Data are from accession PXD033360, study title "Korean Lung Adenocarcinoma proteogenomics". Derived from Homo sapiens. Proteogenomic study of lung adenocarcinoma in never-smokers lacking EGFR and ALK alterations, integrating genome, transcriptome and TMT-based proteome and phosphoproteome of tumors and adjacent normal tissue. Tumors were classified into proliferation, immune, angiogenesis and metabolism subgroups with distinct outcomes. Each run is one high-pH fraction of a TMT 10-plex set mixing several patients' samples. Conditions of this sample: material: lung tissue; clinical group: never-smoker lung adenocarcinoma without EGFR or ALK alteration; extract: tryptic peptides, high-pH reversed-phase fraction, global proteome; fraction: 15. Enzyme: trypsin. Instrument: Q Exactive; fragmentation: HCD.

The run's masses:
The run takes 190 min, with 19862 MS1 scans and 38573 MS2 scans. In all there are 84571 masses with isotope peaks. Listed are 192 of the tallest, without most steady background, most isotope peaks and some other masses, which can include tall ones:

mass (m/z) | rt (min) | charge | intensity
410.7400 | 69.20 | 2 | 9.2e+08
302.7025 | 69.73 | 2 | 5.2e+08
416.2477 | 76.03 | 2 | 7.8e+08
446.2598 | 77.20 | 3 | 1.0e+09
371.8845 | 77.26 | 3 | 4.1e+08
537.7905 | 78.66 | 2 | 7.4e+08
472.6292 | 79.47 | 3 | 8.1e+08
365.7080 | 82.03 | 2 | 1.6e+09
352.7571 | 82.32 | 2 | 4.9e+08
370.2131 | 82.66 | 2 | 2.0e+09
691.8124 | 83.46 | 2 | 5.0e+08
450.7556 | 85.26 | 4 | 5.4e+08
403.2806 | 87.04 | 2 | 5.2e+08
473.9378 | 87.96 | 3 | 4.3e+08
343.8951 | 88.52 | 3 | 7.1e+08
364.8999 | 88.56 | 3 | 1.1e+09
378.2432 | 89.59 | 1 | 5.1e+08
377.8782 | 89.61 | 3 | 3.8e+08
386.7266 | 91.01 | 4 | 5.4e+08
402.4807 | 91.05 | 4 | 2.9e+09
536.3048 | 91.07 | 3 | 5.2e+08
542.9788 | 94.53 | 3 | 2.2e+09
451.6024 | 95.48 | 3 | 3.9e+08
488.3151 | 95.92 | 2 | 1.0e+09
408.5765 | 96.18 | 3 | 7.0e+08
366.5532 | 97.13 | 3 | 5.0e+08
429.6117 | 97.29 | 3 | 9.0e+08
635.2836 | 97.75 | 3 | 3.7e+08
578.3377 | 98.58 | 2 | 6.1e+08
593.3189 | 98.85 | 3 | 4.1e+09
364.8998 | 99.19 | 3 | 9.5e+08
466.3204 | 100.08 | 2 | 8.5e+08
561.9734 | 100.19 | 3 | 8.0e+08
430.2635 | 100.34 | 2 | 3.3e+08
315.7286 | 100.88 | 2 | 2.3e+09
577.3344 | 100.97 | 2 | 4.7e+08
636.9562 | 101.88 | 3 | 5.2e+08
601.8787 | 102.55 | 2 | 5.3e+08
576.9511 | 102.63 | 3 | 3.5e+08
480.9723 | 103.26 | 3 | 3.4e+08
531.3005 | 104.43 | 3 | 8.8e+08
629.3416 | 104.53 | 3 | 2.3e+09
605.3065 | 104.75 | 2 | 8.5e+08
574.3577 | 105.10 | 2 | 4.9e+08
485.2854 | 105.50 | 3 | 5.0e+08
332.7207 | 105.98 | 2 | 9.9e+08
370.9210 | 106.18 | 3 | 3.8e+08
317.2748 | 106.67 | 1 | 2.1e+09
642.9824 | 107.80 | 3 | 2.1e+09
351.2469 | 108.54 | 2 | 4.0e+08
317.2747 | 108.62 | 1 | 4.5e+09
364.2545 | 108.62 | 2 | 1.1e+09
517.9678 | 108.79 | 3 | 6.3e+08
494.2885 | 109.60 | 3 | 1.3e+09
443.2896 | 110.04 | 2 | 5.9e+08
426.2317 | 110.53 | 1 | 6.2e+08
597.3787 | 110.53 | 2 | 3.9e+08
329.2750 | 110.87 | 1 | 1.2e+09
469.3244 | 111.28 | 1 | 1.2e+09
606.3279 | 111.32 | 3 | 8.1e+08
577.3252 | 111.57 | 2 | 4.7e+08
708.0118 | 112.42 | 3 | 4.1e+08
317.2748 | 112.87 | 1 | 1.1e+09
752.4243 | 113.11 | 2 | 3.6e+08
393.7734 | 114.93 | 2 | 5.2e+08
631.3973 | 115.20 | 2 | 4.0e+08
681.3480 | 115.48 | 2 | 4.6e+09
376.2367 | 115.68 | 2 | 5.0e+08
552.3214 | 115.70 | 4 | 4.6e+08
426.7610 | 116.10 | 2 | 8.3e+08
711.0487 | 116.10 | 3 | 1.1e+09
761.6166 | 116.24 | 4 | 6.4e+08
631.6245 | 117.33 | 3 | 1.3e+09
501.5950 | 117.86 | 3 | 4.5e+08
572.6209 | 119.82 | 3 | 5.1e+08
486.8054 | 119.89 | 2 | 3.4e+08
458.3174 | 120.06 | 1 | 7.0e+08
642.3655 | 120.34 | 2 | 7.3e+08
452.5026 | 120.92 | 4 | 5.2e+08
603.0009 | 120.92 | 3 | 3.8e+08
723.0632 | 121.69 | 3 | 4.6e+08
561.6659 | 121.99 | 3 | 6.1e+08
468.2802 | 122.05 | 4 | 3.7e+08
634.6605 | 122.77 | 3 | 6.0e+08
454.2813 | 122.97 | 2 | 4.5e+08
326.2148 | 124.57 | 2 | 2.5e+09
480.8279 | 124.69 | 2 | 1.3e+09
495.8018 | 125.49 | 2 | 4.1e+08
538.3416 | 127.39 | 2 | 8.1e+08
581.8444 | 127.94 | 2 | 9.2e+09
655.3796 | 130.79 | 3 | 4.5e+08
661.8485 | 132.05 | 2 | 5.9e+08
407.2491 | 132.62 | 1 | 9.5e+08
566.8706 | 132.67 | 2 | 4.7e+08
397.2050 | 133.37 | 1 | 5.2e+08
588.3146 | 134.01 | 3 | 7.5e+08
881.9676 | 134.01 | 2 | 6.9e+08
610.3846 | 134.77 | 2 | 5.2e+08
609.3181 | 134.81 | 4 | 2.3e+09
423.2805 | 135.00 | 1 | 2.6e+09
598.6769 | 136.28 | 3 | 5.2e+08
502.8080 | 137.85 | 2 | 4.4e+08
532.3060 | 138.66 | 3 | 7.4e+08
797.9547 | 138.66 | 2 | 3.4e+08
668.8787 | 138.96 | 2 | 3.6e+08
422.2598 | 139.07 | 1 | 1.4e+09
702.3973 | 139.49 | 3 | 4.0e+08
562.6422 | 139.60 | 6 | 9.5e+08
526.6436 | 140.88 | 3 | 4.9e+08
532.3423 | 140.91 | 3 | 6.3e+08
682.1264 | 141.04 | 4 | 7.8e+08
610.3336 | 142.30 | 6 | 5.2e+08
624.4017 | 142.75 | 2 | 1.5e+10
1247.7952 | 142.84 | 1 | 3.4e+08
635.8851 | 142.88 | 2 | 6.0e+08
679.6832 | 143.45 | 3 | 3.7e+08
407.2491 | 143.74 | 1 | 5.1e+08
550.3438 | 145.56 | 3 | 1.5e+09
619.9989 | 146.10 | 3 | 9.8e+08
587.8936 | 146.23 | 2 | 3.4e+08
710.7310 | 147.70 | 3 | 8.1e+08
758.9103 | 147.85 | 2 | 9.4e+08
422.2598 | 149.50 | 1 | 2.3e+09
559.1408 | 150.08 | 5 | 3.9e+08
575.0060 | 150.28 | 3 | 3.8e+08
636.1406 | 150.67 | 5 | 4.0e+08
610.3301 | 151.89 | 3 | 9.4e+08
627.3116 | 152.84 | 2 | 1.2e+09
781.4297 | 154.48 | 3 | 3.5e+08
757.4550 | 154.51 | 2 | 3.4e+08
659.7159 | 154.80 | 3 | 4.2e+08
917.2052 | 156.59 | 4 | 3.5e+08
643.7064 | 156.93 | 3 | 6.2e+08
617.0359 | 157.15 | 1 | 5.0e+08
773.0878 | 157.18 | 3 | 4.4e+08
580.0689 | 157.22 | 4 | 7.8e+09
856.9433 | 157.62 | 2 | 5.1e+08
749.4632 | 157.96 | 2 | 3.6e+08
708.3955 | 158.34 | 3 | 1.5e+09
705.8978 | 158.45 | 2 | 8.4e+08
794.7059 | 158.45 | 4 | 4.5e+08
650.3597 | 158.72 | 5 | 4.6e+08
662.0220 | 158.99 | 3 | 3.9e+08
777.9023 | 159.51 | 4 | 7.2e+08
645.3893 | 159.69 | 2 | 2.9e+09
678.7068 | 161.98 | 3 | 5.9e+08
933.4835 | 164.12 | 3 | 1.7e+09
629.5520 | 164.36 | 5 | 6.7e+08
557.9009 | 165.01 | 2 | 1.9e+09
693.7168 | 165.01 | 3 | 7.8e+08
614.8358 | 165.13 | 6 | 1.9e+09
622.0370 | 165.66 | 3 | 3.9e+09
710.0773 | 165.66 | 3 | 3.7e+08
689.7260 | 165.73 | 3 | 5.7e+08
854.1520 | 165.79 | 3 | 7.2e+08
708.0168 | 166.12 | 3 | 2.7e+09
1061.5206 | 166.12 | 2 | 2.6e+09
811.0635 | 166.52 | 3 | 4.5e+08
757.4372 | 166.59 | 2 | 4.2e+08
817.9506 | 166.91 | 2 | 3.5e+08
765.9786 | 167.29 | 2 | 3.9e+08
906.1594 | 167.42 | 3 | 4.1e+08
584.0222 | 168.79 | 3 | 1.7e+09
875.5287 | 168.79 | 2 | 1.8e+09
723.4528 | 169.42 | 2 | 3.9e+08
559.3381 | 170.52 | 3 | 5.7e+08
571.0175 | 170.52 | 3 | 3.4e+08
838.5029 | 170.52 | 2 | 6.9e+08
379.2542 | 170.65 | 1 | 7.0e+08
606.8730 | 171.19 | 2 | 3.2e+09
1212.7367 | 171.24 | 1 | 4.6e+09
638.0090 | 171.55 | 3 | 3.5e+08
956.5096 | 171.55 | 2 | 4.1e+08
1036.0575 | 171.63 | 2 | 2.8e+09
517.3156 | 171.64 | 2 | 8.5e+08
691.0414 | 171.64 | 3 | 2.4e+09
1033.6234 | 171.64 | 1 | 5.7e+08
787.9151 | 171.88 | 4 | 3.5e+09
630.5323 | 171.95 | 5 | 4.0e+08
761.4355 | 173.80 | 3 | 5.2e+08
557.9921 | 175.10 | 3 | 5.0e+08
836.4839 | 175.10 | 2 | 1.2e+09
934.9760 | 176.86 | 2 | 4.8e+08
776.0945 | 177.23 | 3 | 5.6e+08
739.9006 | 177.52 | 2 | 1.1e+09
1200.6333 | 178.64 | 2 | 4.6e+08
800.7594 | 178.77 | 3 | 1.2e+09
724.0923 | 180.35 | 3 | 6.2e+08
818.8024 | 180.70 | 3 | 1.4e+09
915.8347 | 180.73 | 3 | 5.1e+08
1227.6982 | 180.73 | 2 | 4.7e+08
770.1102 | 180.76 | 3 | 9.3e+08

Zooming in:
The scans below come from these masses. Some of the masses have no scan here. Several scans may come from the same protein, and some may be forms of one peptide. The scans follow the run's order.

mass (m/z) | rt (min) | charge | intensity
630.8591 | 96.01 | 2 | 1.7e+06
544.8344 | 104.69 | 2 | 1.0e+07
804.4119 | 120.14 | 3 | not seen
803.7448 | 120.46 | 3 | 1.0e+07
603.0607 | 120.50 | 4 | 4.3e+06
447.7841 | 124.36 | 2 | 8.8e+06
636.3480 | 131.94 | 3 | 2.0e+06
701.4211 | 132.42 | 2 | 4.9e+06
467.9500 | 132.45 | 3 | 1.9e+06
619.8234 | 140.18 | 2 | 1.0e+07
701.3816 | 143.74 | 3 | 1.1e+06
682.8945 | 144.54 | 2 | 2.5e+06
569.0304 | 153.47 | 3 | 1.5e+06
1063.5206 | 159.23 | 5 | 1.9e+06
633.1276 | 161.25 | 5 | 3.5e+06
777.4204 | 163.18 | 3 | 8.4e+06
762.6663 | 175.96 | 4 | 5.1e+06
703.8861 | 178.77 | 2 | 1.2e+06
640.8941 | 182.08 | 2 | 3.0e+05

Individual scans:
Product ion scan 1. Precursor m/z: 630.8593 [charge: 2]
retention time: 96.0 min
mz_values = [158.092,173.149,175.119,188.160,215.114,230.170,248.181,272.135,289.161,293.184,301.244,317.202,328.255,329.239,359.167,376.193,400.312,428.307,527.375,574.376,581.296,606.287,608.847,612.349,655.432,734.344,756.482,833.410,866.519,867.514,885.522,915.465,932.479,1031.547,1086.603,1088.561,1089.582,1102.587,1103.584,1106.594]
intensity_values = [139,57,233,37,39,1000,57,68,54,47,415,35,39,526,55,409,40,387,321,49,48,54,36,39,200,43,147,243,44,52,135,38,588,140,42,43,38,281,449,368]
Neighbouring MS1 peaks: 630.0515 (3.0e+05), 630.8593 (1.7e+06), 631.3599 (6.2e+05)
Peak labels:
- 175.119: y1 +R
- 289.161: y3 +GG
- 376.193: y4 +S
- 606.287: y6 +TE
- 734.344: y7 +Q
- 833.410: y8 +V
- 932.479: y9 +V
- 329.239: b1 +(tmt)-V
- 428.307: b2 +V
- 527.375: b3 +V
- 655.432: b4 +Q
- 756.482: b5 +T
- 885.522: b6 +E
- 1086.603: b9 +SGG
- 158.092: y1-NH3
- 215.114: y2-NH3
- 272.135: y3-NH3
- 359.167: y4-NH3
- 867.514: b6-H2O
- 301.244: a1
- 400.312: a2
- 230.170: whole tag
Potential peptides:
1) (tmt)-VVVQTESGGR	0.99
Source protein: Pregnancy zone protein (PZP, P20742)

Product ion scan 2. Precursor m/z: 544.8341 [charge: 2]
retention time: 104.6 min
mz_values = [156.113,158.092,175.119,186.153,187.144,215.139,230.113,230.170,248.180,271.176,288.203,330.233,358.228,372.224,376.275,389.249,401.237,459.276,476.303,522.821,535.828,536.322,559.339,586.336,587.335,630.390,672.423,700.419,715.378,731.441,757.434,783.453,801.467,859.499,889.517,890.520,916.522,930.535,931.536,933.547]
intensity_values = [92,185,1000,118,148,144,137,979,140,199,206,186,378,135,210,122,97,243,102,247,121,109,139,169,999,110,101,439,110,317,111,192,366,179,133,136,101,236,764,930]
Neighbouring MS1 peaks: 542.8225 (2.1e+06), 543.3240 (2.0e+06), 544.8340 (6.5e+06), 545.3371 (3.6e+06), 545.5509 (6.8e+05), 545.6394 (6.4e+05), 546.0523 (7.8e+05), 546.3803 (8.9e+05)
Peak labels:
- 175.119: y1 +R
- 288.203: y2 +L
- 389.249: y3 +T
- 630.390: y5 +QI
- 731.441: y6 +T
- 358.228: b1 +(tmt)-Q
- 459.276: b2 +T
- 587.335: b3 +Q
- 700.419: b4 +I
- 801.467: b5 +T
- 158.092: y1-NH3
- 271.176: y2-NH3
- 372.224: y3-NH3
- 783.453: b5-H2O
- 330.233: a1
- 559.339: a3
- 672.423: a4
- 535.828: prec-H2O++
- 536.322: prec-NH3++
- 187.144: int IT-CO
- 215.139: int IT
- 230.113: int TQ
- 230.170: whole tag
Potential peptides:
1) (tmt)-QTQITLR	0.99
Source protein: Nephronectin (NPNT, Q6UXI9)

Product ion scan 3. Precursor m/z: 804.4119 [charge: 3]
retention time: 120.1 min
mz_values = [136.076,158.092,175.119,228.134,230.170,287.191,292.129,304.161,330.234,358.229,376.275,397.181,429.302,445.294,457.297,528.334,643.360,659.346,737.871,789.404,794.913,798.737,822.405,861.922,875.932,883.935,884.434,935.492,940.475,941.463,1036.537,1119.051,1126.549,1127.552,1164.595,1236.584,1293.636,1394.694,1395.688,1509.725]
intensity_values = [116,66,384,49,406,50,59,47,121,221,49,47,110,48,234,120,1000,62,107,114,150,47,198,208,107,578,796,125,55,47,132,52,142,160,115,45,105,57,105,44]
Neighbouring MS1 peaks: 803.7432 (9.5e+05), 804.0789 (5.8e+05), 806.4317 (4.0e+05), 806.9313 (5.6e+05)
Peak labels:
- 175.119: y1 +R
- 304.161: y2 +E
- 659.346: y5 +QVQ
- 822.405: y6 +Y
- 935.492: y7 +L
- 1036.537: y8 +T
- 1164.595: y9 +Q
- 1293.636: y10 +E
- 1394.694: y11 +T
- 1509.725: y12 +D
- 883.935: y14++ +TR
- 287.191: b1 +(tmt)-G
- 358.229: b2 +A
- 457.297: b3 +V
- 528.334: b4 +A
- 643.360: b5 +D
- 737.871: b12++
- 875.932: b14++ +LY
- 158.092: y1-NH3
- 330.234: a2
- 429.302: a3
- 228.134: int QV
- 292.129: int YQ
- 136.076: Imm-Y
- 230.170: whole tag
- 884.434: y14++ iso1
- 1395.688: y11 iso1
Potential peptides:
1) (tmt)-GAVADTRDTEQTLYQVQER picked at isotope +2	0.99
Source protein: Laminin subunit beta-2 (LAMB2, P55268)

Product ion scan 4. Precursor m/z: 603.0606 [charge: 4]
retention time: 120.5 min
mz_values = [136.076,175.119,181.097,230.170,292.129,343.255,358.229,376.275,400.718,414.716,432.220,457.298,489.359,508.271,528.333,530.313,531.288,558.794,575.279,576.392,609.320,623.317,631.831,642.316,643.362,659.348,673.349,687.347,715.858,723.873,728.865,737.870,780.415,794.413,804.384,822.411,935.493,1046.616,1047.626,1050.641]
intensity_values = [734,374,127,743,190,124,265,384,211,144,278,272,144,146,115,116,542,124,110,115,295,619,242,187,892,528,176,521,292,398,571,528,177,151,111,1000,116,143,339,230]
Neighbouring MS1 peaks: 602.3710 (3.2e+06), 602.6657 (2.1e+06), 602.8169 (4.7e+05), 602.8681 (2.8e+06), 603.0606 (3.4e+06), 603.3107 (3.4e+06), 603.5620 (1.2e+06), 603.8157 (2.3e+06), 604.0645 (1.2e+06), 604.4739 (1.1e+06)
Peak labels:
- 175.119: y1 +R
- 432.220: y3 +QE
- 531.288: y4 +V
- 659.348: y5 +Q
- 822.411: y6 +Y
- 935.493: y7 +L
- 358.229: b2 +(tmt)-GA
- 457.298: b3 +V
- 528.333: b4 +A
- 643.362: b5 +D
- 508.271: b8++ +TRD
- 558.794: b9++ +T
- 623.317: b10++ +E
- 687.347: b11++ +Q
- 737.870: b12++ +T
- 794.413: b13++ +L
- 642.316: y5-NH3
- 728.865: b12-H2O++
- 292.129: int YQ
- 136.076: Imm-Y
- 230.170: whole tag
Potential peptides:
1) (tmt)-GAVADTRDTEQTLYQVQER	0.99
Source protein: Laminin subunit beta-2 (LAMB2, P55268)

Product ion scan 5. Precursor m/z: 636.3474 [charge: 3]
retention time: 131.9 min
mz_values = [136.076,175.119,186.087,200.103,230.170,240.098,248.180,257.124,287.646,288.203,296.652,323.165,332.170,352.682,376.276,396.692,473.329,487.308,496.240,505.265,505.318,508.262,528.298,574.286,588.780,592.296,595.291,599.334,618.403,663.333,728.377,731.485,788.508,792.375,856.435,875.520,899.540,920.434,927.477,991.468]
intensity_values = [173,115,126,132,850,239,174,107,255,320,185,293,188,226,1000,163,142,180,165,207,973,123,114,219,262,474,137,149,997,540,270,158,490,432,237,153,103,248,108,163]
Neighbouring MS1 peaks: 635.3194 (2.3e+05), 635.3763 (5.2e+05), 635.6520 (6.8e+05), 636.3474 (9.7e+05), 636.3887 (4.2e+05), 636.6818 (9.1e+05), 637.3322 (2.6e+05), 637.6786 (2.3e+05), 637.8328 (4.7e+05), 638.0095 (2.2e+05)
Peak labels:
- 376.276: y1 +K(tmt)
- 505.318: y2 +E
- 618.403: y3 +L
- 731.485: y4 +L
- 788.508: y5 +G
- 505.265: b3 +(tmt)-AGM(ox)
- 592.296: b4 +S
- 663.333: b5 +A
- 792.375: b6 +E
- 920.434: b7 +Q
- 991.468: b8 +A
- 487.308: y2-H2O
- 899.540: y6-NH3
- 528.298: b4-CH4SO
- 574.286: b4-H2O
- 599.334: b5-CH4SO
- 728.377: b6-CH4SO
- 856.435: b7-CH4SO
- 927.477: b8-CH4SO
- 186.087: int QG
- 200.103: int QA
- 257.124: int AQG
- 230.170: whole tag
Potential peptides:
1) (tmt)-AGM(ox)SAEQAQGLLEK(tmt)	0.99
Source protein: Glutathione S-transferase kappa 1 (GSTK1, Q9Y2Q3)

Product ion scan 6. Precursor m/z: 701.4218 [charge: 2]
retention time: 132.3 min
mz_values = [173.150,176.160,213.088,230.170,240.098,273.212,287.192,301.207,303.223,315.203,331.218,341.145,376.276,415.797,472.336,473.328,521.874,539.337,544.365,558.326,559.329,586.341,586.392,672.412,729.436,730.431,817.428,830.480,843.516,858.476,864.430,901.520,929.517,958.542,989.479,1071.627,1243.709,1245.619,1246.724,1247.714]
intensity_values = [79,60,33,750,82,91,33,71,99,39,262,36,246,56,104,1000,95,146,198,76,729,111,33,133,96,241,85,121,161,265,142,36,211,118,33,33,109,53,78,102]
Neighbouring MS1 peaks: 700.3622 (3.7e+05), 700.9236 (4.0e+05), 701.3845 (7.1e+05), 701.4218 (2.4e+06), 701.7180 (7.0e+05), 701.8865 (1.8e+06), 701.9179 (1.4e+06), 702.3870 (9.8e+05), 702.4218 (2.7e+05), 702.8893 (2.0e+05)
Peak labels:
- 376.276: y1 +K(tmt)
- 473.328: y2 +P
- 544.365: y3 +A
- 730.431: y5 +GE
- 843.516: y6 +I
- 958.542: y7 +D
- 1071.627: y8 +I
- 331.218: b1 +(tmt)-T
- 559.329: b3 +ID
- 672.412: b4 +I
- 729.436: b5 +G
- 858.476: b6 +E
- 929.517: b7 +A
- 303.223: a1
- 830.480: a6
- 901.520: a7
- 230.170: whole tag
Potential peptides:
1) (tmt)-TIDIGEAPK(tmt)	0.99
Source protein: Transmembrane emp24 domain-containing protein 2 (TMED2, Q15363)

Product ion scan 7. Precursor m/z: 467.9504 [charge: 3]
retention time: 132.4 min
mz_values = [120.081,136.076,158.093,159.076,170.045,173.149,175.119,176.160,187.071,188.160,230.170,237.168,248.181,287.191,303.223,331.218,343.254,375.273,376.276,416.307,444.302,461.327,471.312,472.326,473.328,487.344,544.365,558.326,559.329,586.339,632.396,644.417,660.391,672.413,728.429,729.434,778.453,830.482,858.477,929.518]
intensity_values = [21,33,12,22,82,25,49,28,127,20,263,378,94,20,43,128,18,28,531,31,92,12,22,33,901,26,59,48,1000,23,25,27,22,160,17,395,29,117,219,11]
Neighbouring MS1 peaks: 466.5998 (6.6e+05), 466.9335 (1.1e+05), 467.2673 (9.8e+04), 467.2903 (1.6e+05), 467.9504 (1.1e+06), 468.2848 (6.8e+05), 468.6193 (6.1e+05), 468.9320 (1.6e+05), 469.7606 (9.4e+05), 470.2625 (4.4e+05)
The same neutral mass as scan 6, in a different charge state and at about the same time. Recurring here: that scan's b3, b4, b5, b6, b7, y1, y2 and y3.
Peak labels:
- 376.276: y1 +K(tmt)
- 473.328: y2 +P
- 237.168: y2++
- 544.365: y3 +A
- 331.218: b1 +(tmt)-T
- 444.302: b2 +I
- 559.329: b3 +D
- 672.413: b4 +I
- 729.434: b5 +G
- 858.477: b6 +E
- 929.518: b7 +A
- 303.223: a1
- 416.307: a2
- 644.417: a4
- 830.482: a6
- 159.076: int GE-CO
- 187.071: int GE
- 230.170: whole tag
Potential peptides:
1) (tmt)-TIDIGEAPK(tmt)	0.99
Source protein: Transmembrane emp24 domain-containing protein 2 (TMED2, Q15363)

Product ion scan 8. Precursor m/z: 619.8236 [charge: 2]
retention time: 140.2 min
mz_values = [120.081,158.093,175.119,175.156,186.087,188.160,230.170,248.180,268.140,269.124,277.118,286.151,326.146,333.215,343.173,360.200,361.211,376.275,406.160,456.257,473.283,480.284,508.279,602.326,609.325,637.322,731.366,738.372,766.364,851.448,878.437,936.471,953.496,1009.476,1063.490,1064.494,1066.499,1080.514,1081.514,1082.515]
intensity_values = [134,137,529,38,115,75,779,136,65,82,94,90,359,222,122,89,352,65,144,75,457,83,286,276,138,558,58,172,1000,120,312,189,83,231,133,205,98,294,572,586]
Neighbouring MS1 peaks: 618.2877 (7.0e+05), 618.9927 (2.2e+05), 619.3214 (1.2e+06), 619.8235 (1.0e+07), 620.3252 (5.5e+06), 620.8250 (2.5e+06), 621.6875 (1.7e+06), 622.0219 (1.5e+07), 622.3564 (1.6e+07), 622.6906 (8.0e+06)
Peak labels:
- 175.119: y1 +R
- 360.200: y3 +GQ
- 473.283: y4 +L
- 602.326: y5 +E
- 731.366: y6 +E
- 878.437: y7 +F
- 361.211: b1 +(tmt)-M
- 508.279: b2 +F
- 637.322: b3 +E
- 766.364: b4 +E
- 936.471: b6 +LG
- 158.093: y1-NH3
- 286.151: y2-NH3
- 343.173: y3-NH3
- 456.257: y4-NH3
- 333.215: a1
- 480.284: a2
- 609.325: a3
- 738.372: a4
- 186.087: int GQ
- 277.118: int FE
- 406.160: int FEE
- 120.081: Imm-F
- 230.170: whole tag
Potential peptides:
1) (tmt)-MFEELGQR	0.99
Source protein: Heat shock protein 105 kDa (HSPH1, Q92598)

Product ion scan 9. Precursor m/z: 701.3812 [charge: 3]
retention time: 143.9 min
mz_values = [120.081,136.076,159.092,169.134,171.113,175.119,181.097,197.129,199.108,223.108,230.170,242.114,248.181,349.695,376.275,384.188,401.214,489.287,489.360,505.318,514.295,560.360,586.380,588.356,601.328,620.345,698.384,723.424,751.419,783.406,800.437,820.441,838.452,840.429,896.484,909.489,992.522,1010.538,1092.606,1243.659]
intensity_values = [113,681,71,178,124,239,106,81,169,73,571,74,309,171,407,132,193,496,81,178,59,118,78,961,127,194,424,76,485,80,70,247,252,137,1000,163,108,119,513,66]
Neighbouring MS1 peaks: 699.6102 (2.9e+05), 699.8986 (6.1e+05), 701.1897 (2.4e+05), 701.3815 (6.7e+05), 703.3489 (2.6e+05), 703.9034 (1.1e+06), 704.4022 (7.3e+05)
Peak labels:
- 175.119: y1 +R
- 401.214: y3 +PE
- 514.295: y4 +L
- 601.328: y5 +S
- 698.384: y6 +P
- 349.695: y6++
- 896.484: y8 +PT
- 1092.606: y10 +PV
- 489.287: b3 +(tmt)-STA
- 588.356: b4 +V
- 751.419: b5 +Y
- 838.452: b6 +S
- 909.489: b7 +A
- 1010.538: b8 +T
- 384.188: y3-NH3
- 820.441: b6-H2O
- 992.522: b8-H2O
- 560.360: a4
- 723.424: a5
- 169.134: int PV-CO
- 171.113: int AV
- 181.097: int TP-H2O
- 197.129: int PV
- 199.108: int TP
- 136.076: Imm-Y
- 230.170: whole tag
Potential peptides:
1) (tmt)-STAVYSATPVPTPSLPER	0.99
Source protein: Small ribosomal subunit protein mS35 (MRPS35, P82673)

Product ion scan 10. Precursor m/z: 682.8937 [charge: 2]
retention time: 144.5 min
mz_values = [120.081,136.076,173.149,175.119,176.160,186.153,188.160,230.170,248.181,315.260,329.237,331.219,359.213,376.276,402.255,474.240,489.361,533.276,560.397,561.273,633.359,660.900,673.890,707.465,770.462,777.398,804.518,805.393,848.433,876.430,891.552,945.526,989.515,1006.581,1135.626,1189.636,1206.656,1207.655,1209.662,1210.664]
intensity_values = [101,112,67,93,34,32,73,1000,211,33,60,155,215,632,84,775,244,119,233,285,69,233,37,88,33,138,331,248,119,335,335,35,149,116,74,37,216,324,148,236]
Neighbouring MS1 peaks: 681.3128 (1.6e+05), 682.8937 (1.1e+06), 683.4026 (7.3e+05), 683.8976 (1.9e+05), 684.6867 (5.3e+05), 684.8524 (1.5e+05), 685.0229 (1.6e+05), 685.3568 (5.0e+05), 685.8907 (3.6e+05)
Peak labels:
- 376.276: y1 +K(tmt)
- 489.361: y2 +L
- 560.397: y3 +A
- 707.465: y4 +F
- 804.518: y5 +P
- 891.552: y6 +S
- 1006.581: y7 +D
- 359.213: b1 +(tmt)-E
- 474.240: b2 +D
- 561.273: b3 +S
- 805.393: b5 +PF
- 876.430: b6 +A
- 989.515: b7 +L
- 331.219: a1
- 533.276: a3
- 777.398: a5
- 848.433: a6
- 673.890: prec-H2O++
- 120.081: Imm-F
- 230.170: whole tag
Potential peptides:
1) (tmt)-EDSPFALK(tmt)	0.99
Source protein: Pregnancy zone protein (PZP, P20742)

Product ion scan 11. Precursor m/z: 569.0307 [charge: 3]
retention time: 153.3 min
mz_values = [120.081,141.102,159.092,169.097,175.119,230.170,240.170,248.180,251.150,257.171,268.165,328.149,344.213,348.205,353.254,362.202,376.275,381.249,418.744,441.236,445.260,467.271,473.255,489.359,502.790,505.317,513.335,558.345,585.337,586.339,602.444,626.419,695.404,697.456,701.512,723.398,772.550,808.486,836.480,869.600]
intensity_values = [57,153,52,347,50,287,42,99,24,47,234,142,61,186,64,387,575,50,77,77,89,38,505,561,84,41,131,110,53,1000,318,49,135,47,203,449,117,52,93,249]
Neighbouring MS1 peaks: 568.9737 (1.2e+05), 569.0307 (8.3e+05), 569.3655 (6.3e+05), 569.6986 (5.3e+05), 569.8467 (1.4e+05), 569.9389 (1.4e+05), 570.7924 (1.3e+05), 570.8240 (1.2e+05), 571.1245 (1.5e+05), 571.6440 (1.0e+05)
Peak labels:
- 376.275: y1 +K(tmt)
- 489.359: y2 +L
- 602.444: y3 +I
- 701.512: y4 +V
- 772.550: y5 +A
- 869.600: y6 +P
- 344.213: b1 +(tmt)-N
- 473.255: b2 +E
- 586.339: b3 +L
- 723.398: b4 +H
- 362.202: b4++
- 836.480: b5 +L
- 418.744: b5++
- 467.271: b6++ +P
- 502.790: b7++ +A
- 445.260: a2
- 558.345: a3
- 695.404: a4
- 808.486: a5
- 141.102: int PA-CO
- 169.097: int PA
- 251.150: int LH
- 268.165: int PAV
- 348.205: int HLP
- 381.249: int LPAV
- 230.170: whole tag
Potential peptides:
1) (tmt)-NELHLPAVILK(tmt)	0.99
Source protein: Rho GTPase-activating protein 1 (ARHGAP1, Q07960)

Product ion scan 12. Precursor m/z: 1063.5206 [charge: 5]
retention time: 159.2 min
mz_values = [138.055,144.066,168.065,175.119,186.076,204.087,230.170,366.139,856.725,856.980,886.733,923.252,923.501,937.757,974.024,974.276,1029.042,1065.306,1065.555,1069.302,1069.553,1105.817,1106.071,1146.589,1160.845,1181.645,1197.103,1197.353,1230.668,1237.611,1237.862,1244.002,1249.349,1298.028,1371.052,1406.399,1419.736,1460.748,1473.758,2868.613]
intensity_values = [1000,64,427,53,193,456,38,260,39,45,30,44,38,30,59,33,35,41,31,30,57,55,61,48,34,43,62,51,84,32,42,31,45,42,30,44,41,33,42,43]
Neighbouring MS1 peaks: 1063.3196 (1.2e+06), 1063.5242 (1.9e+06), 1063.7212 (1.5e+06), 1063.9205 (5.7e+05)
Peak labels: none made
Potential peptides: no reliable match

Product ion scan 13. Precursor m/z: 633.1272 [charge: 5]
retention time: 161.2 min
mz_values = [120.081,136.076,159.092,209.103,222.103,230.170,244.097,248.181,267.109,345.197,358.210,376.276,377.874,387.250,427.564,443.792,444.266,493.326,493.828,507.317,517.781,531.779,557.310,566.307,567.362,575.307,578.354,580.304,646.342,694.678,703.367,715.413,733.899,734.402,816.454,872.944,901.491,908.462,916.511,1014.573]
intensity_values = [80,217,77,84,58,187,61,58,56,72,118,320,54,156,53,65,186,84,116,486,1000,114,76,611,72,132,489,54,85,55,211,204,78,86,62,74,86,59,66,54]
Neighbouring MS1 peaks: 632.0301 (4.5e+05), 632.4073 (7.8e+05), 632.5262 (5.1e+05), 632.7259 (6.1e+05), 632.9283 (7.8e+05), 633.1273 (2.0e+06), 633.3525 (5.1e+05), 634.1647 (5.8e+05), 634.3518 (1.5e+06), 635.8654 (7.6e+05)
Peak labels:
- 376.276: y1 +K(tmt)
- 507.317: y2 +M
- 578.354: y3 +A
- 715.413: y4 +H
- 358.210: y4++
- 901.491: y5 +W
- 1014.573: y6 +L
- 427.564: y8+++ +HE
- 345.197: b1 +(tmt)-D
- 444.266: b2 +V
- 575.307: b3 +M
- 646.342: b4 +A
- 703.367: b5 +G
- 816.454: b6 +L
- 209.103: int AH
- 267.109: int HE
- 136.076: Imm-Y
- 159.092: Imm-W
- 230.170: whole tag
Potential peptides:
1) (tmt)-DVMAGLM(ox)YPPPLYDAHELWHAMK(tmt) picked at isotope +2	0.70
2) (tmt)-DVMAGLMYP(ox)PPLYDAHELWHAMK(tmt) picked at isotope +2	0.10
3) (tmt)-DVMAGLMYPP(ox)PLYDAHELWHAMK(tmt) picked at isotope +2	0.10
4) (tmt)-DVMAGLMYPPP(ox)LYDAHELWHAMK(tmt) picked at isotope +2	0.10
Source protein: Annexin A10 (ANXA10, Q9UJ72)

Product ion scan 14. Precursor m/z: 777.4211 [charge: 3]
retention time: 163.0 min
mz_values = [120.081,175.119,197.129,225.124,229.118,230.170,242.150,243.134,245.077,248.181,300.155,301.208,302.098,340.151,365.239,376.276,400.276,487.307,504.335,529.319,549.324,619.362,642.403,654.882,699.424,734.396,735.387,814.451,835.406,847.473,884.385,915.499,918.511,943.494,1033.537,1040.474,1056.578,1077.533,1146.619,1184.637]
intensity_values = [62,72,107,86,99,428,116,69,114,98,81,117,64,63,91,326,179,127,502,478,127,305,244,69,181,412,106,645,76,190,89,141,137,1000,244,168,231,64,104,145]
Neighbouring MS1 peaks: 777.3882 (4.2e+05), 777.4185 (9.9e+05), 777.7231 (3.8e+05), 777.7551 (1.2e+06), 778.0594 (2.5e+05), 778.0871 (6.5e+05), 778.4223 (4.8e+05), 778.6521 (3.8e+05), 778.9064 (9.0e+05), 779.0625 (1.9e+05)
Peak labels:
- 376.276: y1 +K(tmt)
- 504.335: y2 +Q
- 619.362: y3 +D
- 734.396: y4 +D
- 847.473: y5 +I
- 918.511: y6 +A
- 1033.537: y7 +D
- 1146.619: y8 +I
- 301.208: b1 +(tmt)-A
- 400.276: b2 +V
- 529.319: b3 +E
- 642.403: b4 +L
- 699.424: b5 +G
- 814.451: b6 +D
- 943.494: b7 +E
- 1056.578: b8 +L
- 1184.637: b9 +Q
- 487.307: y2-NH3
- 915.499: a7
- 225.124: int EL-H2O
- 229.118: int VE
- 242.150: int LQ
- 243.134: int EL
- 245.077: int DE
- 300.155: int ELG
- 302.098: int GDE
- 230.170: whole tag
Potential peptides:
1) (tmt)-AVELGDELQIDAIDDQK(tmt)	0.99
Source protein: Chromosome alignment-maintaining phosphoprotein 1 (CHAMP1, Q96JM3)

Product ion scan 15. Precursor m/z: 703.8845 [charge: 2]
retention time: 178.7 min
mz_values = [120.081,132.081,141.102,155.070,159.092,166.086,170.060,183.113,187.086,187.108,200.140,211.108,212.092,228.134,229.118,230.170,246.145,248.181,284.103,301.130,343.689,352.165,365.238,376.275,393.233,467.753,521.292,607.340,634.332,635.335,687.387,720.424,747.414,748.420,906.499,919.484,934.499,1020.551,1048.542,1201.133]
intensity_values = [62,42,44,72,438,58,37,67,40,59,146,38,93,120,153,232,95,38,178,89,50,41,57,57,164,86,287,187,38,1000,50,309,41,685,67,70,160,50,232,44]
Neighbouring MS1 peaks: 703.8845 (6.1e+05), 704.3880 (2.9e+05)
Peak labels:
- 246.145: y2 +NL
- 393.233: b1 +(tmt)-Y
- 521.292: b2 +Q
- 635.335: b3 +N
- 748.420: b4 +I
- 934.499: b5 +W
- 1048.542: b6 +N
- 228.134: y2-H2O
- 229.118: y2-NH3
- 365.238: a1
- 607.340: a3
- 720.424: a4
- 906.499: a5
- 1020.551: a6
- 301.130: int WN
- 159.092: Imm-W
- 230.170: whole tag
Potential peptides:
1) (tmt)-YQNIWNINL	0.99
Source protein: Glutathione S-transferase kappa 1 (GSTK1, Q9Y2Q3)

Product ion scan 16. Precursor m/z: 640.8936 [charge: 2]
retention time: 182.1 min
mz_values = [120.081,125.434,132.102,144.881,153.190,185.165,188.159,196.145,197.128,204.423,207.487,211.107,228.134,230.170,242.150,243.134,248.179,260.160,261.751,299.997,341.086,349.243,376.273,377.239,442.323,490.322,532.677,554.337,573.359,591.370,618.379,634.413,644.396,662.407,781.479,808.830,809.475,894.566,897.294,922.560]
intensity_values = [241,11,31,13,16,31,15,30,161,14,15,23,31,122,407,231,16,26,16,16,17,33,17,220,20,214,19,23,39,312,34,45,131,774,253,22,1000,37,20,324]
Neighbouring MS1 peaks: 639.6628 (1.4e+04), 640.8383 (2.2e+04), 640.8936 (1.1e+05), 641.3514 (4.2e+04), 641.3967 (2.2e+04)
Peak labels:
- 132.102: y1 +I
- 260.160: y2 +Q
- 377.239: b1 +(tmt)-F
- 490.322: b2 +L
- 591.370: b3 +T
- 662.407: b4 +A
- 809.475: b5 +F
- 922.560: b6 +L
- 242.150: y2-H2O
- 243.134: y2-NH3
- 573.359: b3-H2O
- 644.396: b4-H2O
- 349.243: a1
- 634.413: a4
- 781.479: a5
- 894.566: a6
- 228.134: int VQ
- 120.081: Imm-F
- 230.170: whole tag
Potential peptides:
1) (tmt)-FLTAFLVQI	0.99
Source protein: Rho GTPase-activating protein 1 (ARHGAP1, Q07960)

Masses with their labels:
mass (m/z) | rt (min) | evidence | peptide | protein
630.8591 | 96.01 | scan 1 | (tmt)-VVVQTESGGR | PZP
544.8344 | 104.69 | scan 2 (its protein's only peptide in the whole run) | (tmt)-QTQITLR | NPNT (rests on one peptide)
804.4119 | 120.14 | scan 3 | (tmt)-GAVADTRDTEQTLYQVQER picked at isotope +2 | LAMB2
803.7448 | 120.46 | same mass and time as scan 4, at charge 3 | (tmt)-GAVADTRDTEQTLYQVQER | LAMB2
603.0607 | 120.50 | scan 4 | (tmt)-GAVADTRDTEQTLYQVQER | LAMB2
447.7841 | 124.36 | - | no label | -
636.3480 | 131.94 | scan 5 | (tmt)-AGM(ox)SAEQAQGLLEK(tmt) | GSTK1
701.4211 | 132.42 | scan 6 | (tmt)-TIDIGEAPK(tmt) | TMED2
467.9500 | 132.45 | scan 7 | (tmt)-TIDIGEAPK(tmt) | TMED2
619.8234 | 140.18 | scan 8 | (tmt)-MFEELGQR | HSPH1
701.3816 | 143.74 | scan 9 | (tmt)-STAVYSATPVPTPSLPER | MRPS35
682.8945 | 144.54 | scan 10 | (tmt)-EDSPFALK(tmt) | PZP
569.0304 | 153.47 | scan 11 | (tmt)-NELHLPAVILK(tmt) | ARHGAP1
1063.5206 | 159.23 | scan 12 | no label | -
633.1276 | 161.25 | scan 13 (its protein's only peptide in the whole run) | (tmt)-DVMAGLM(ox)YPPPLYDAHELWHAMK(tmt) picked at isotope +2 (site uncertain) | ANXA10 (rests on one peptide)
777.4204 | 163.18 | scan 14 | (tmt)-AVELGDELQIDAIDDQK(tmt) | CHAMP1
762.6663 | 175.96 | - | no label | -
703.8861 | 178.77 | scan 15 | (tmt)-YQNIWNINL | GSTK1
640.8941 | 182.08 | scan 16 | (tmt)-FLTAFLVQI | ARHGAP1

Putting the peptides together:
- Scans 1 and 10: 2 peptides of Pregnancy zone protein (PZP, P20742). These scans cover residues 204-213 and 1343-1350 of its 1482 residues.
- Scans 5 and 15: 2 peptides of Glutathione S-transferase kappa 1 (GSTK1, Q9Y2Q3). These scans cover residues 29-37 and 145-158 of its 226 residues.
- Scans 11 and 16: 2 peptides of Rho GTPase-activating protein 1 (ARHGAP1, Q07960). These scans cover residues 309-319 and 370-378 of its 439 residues.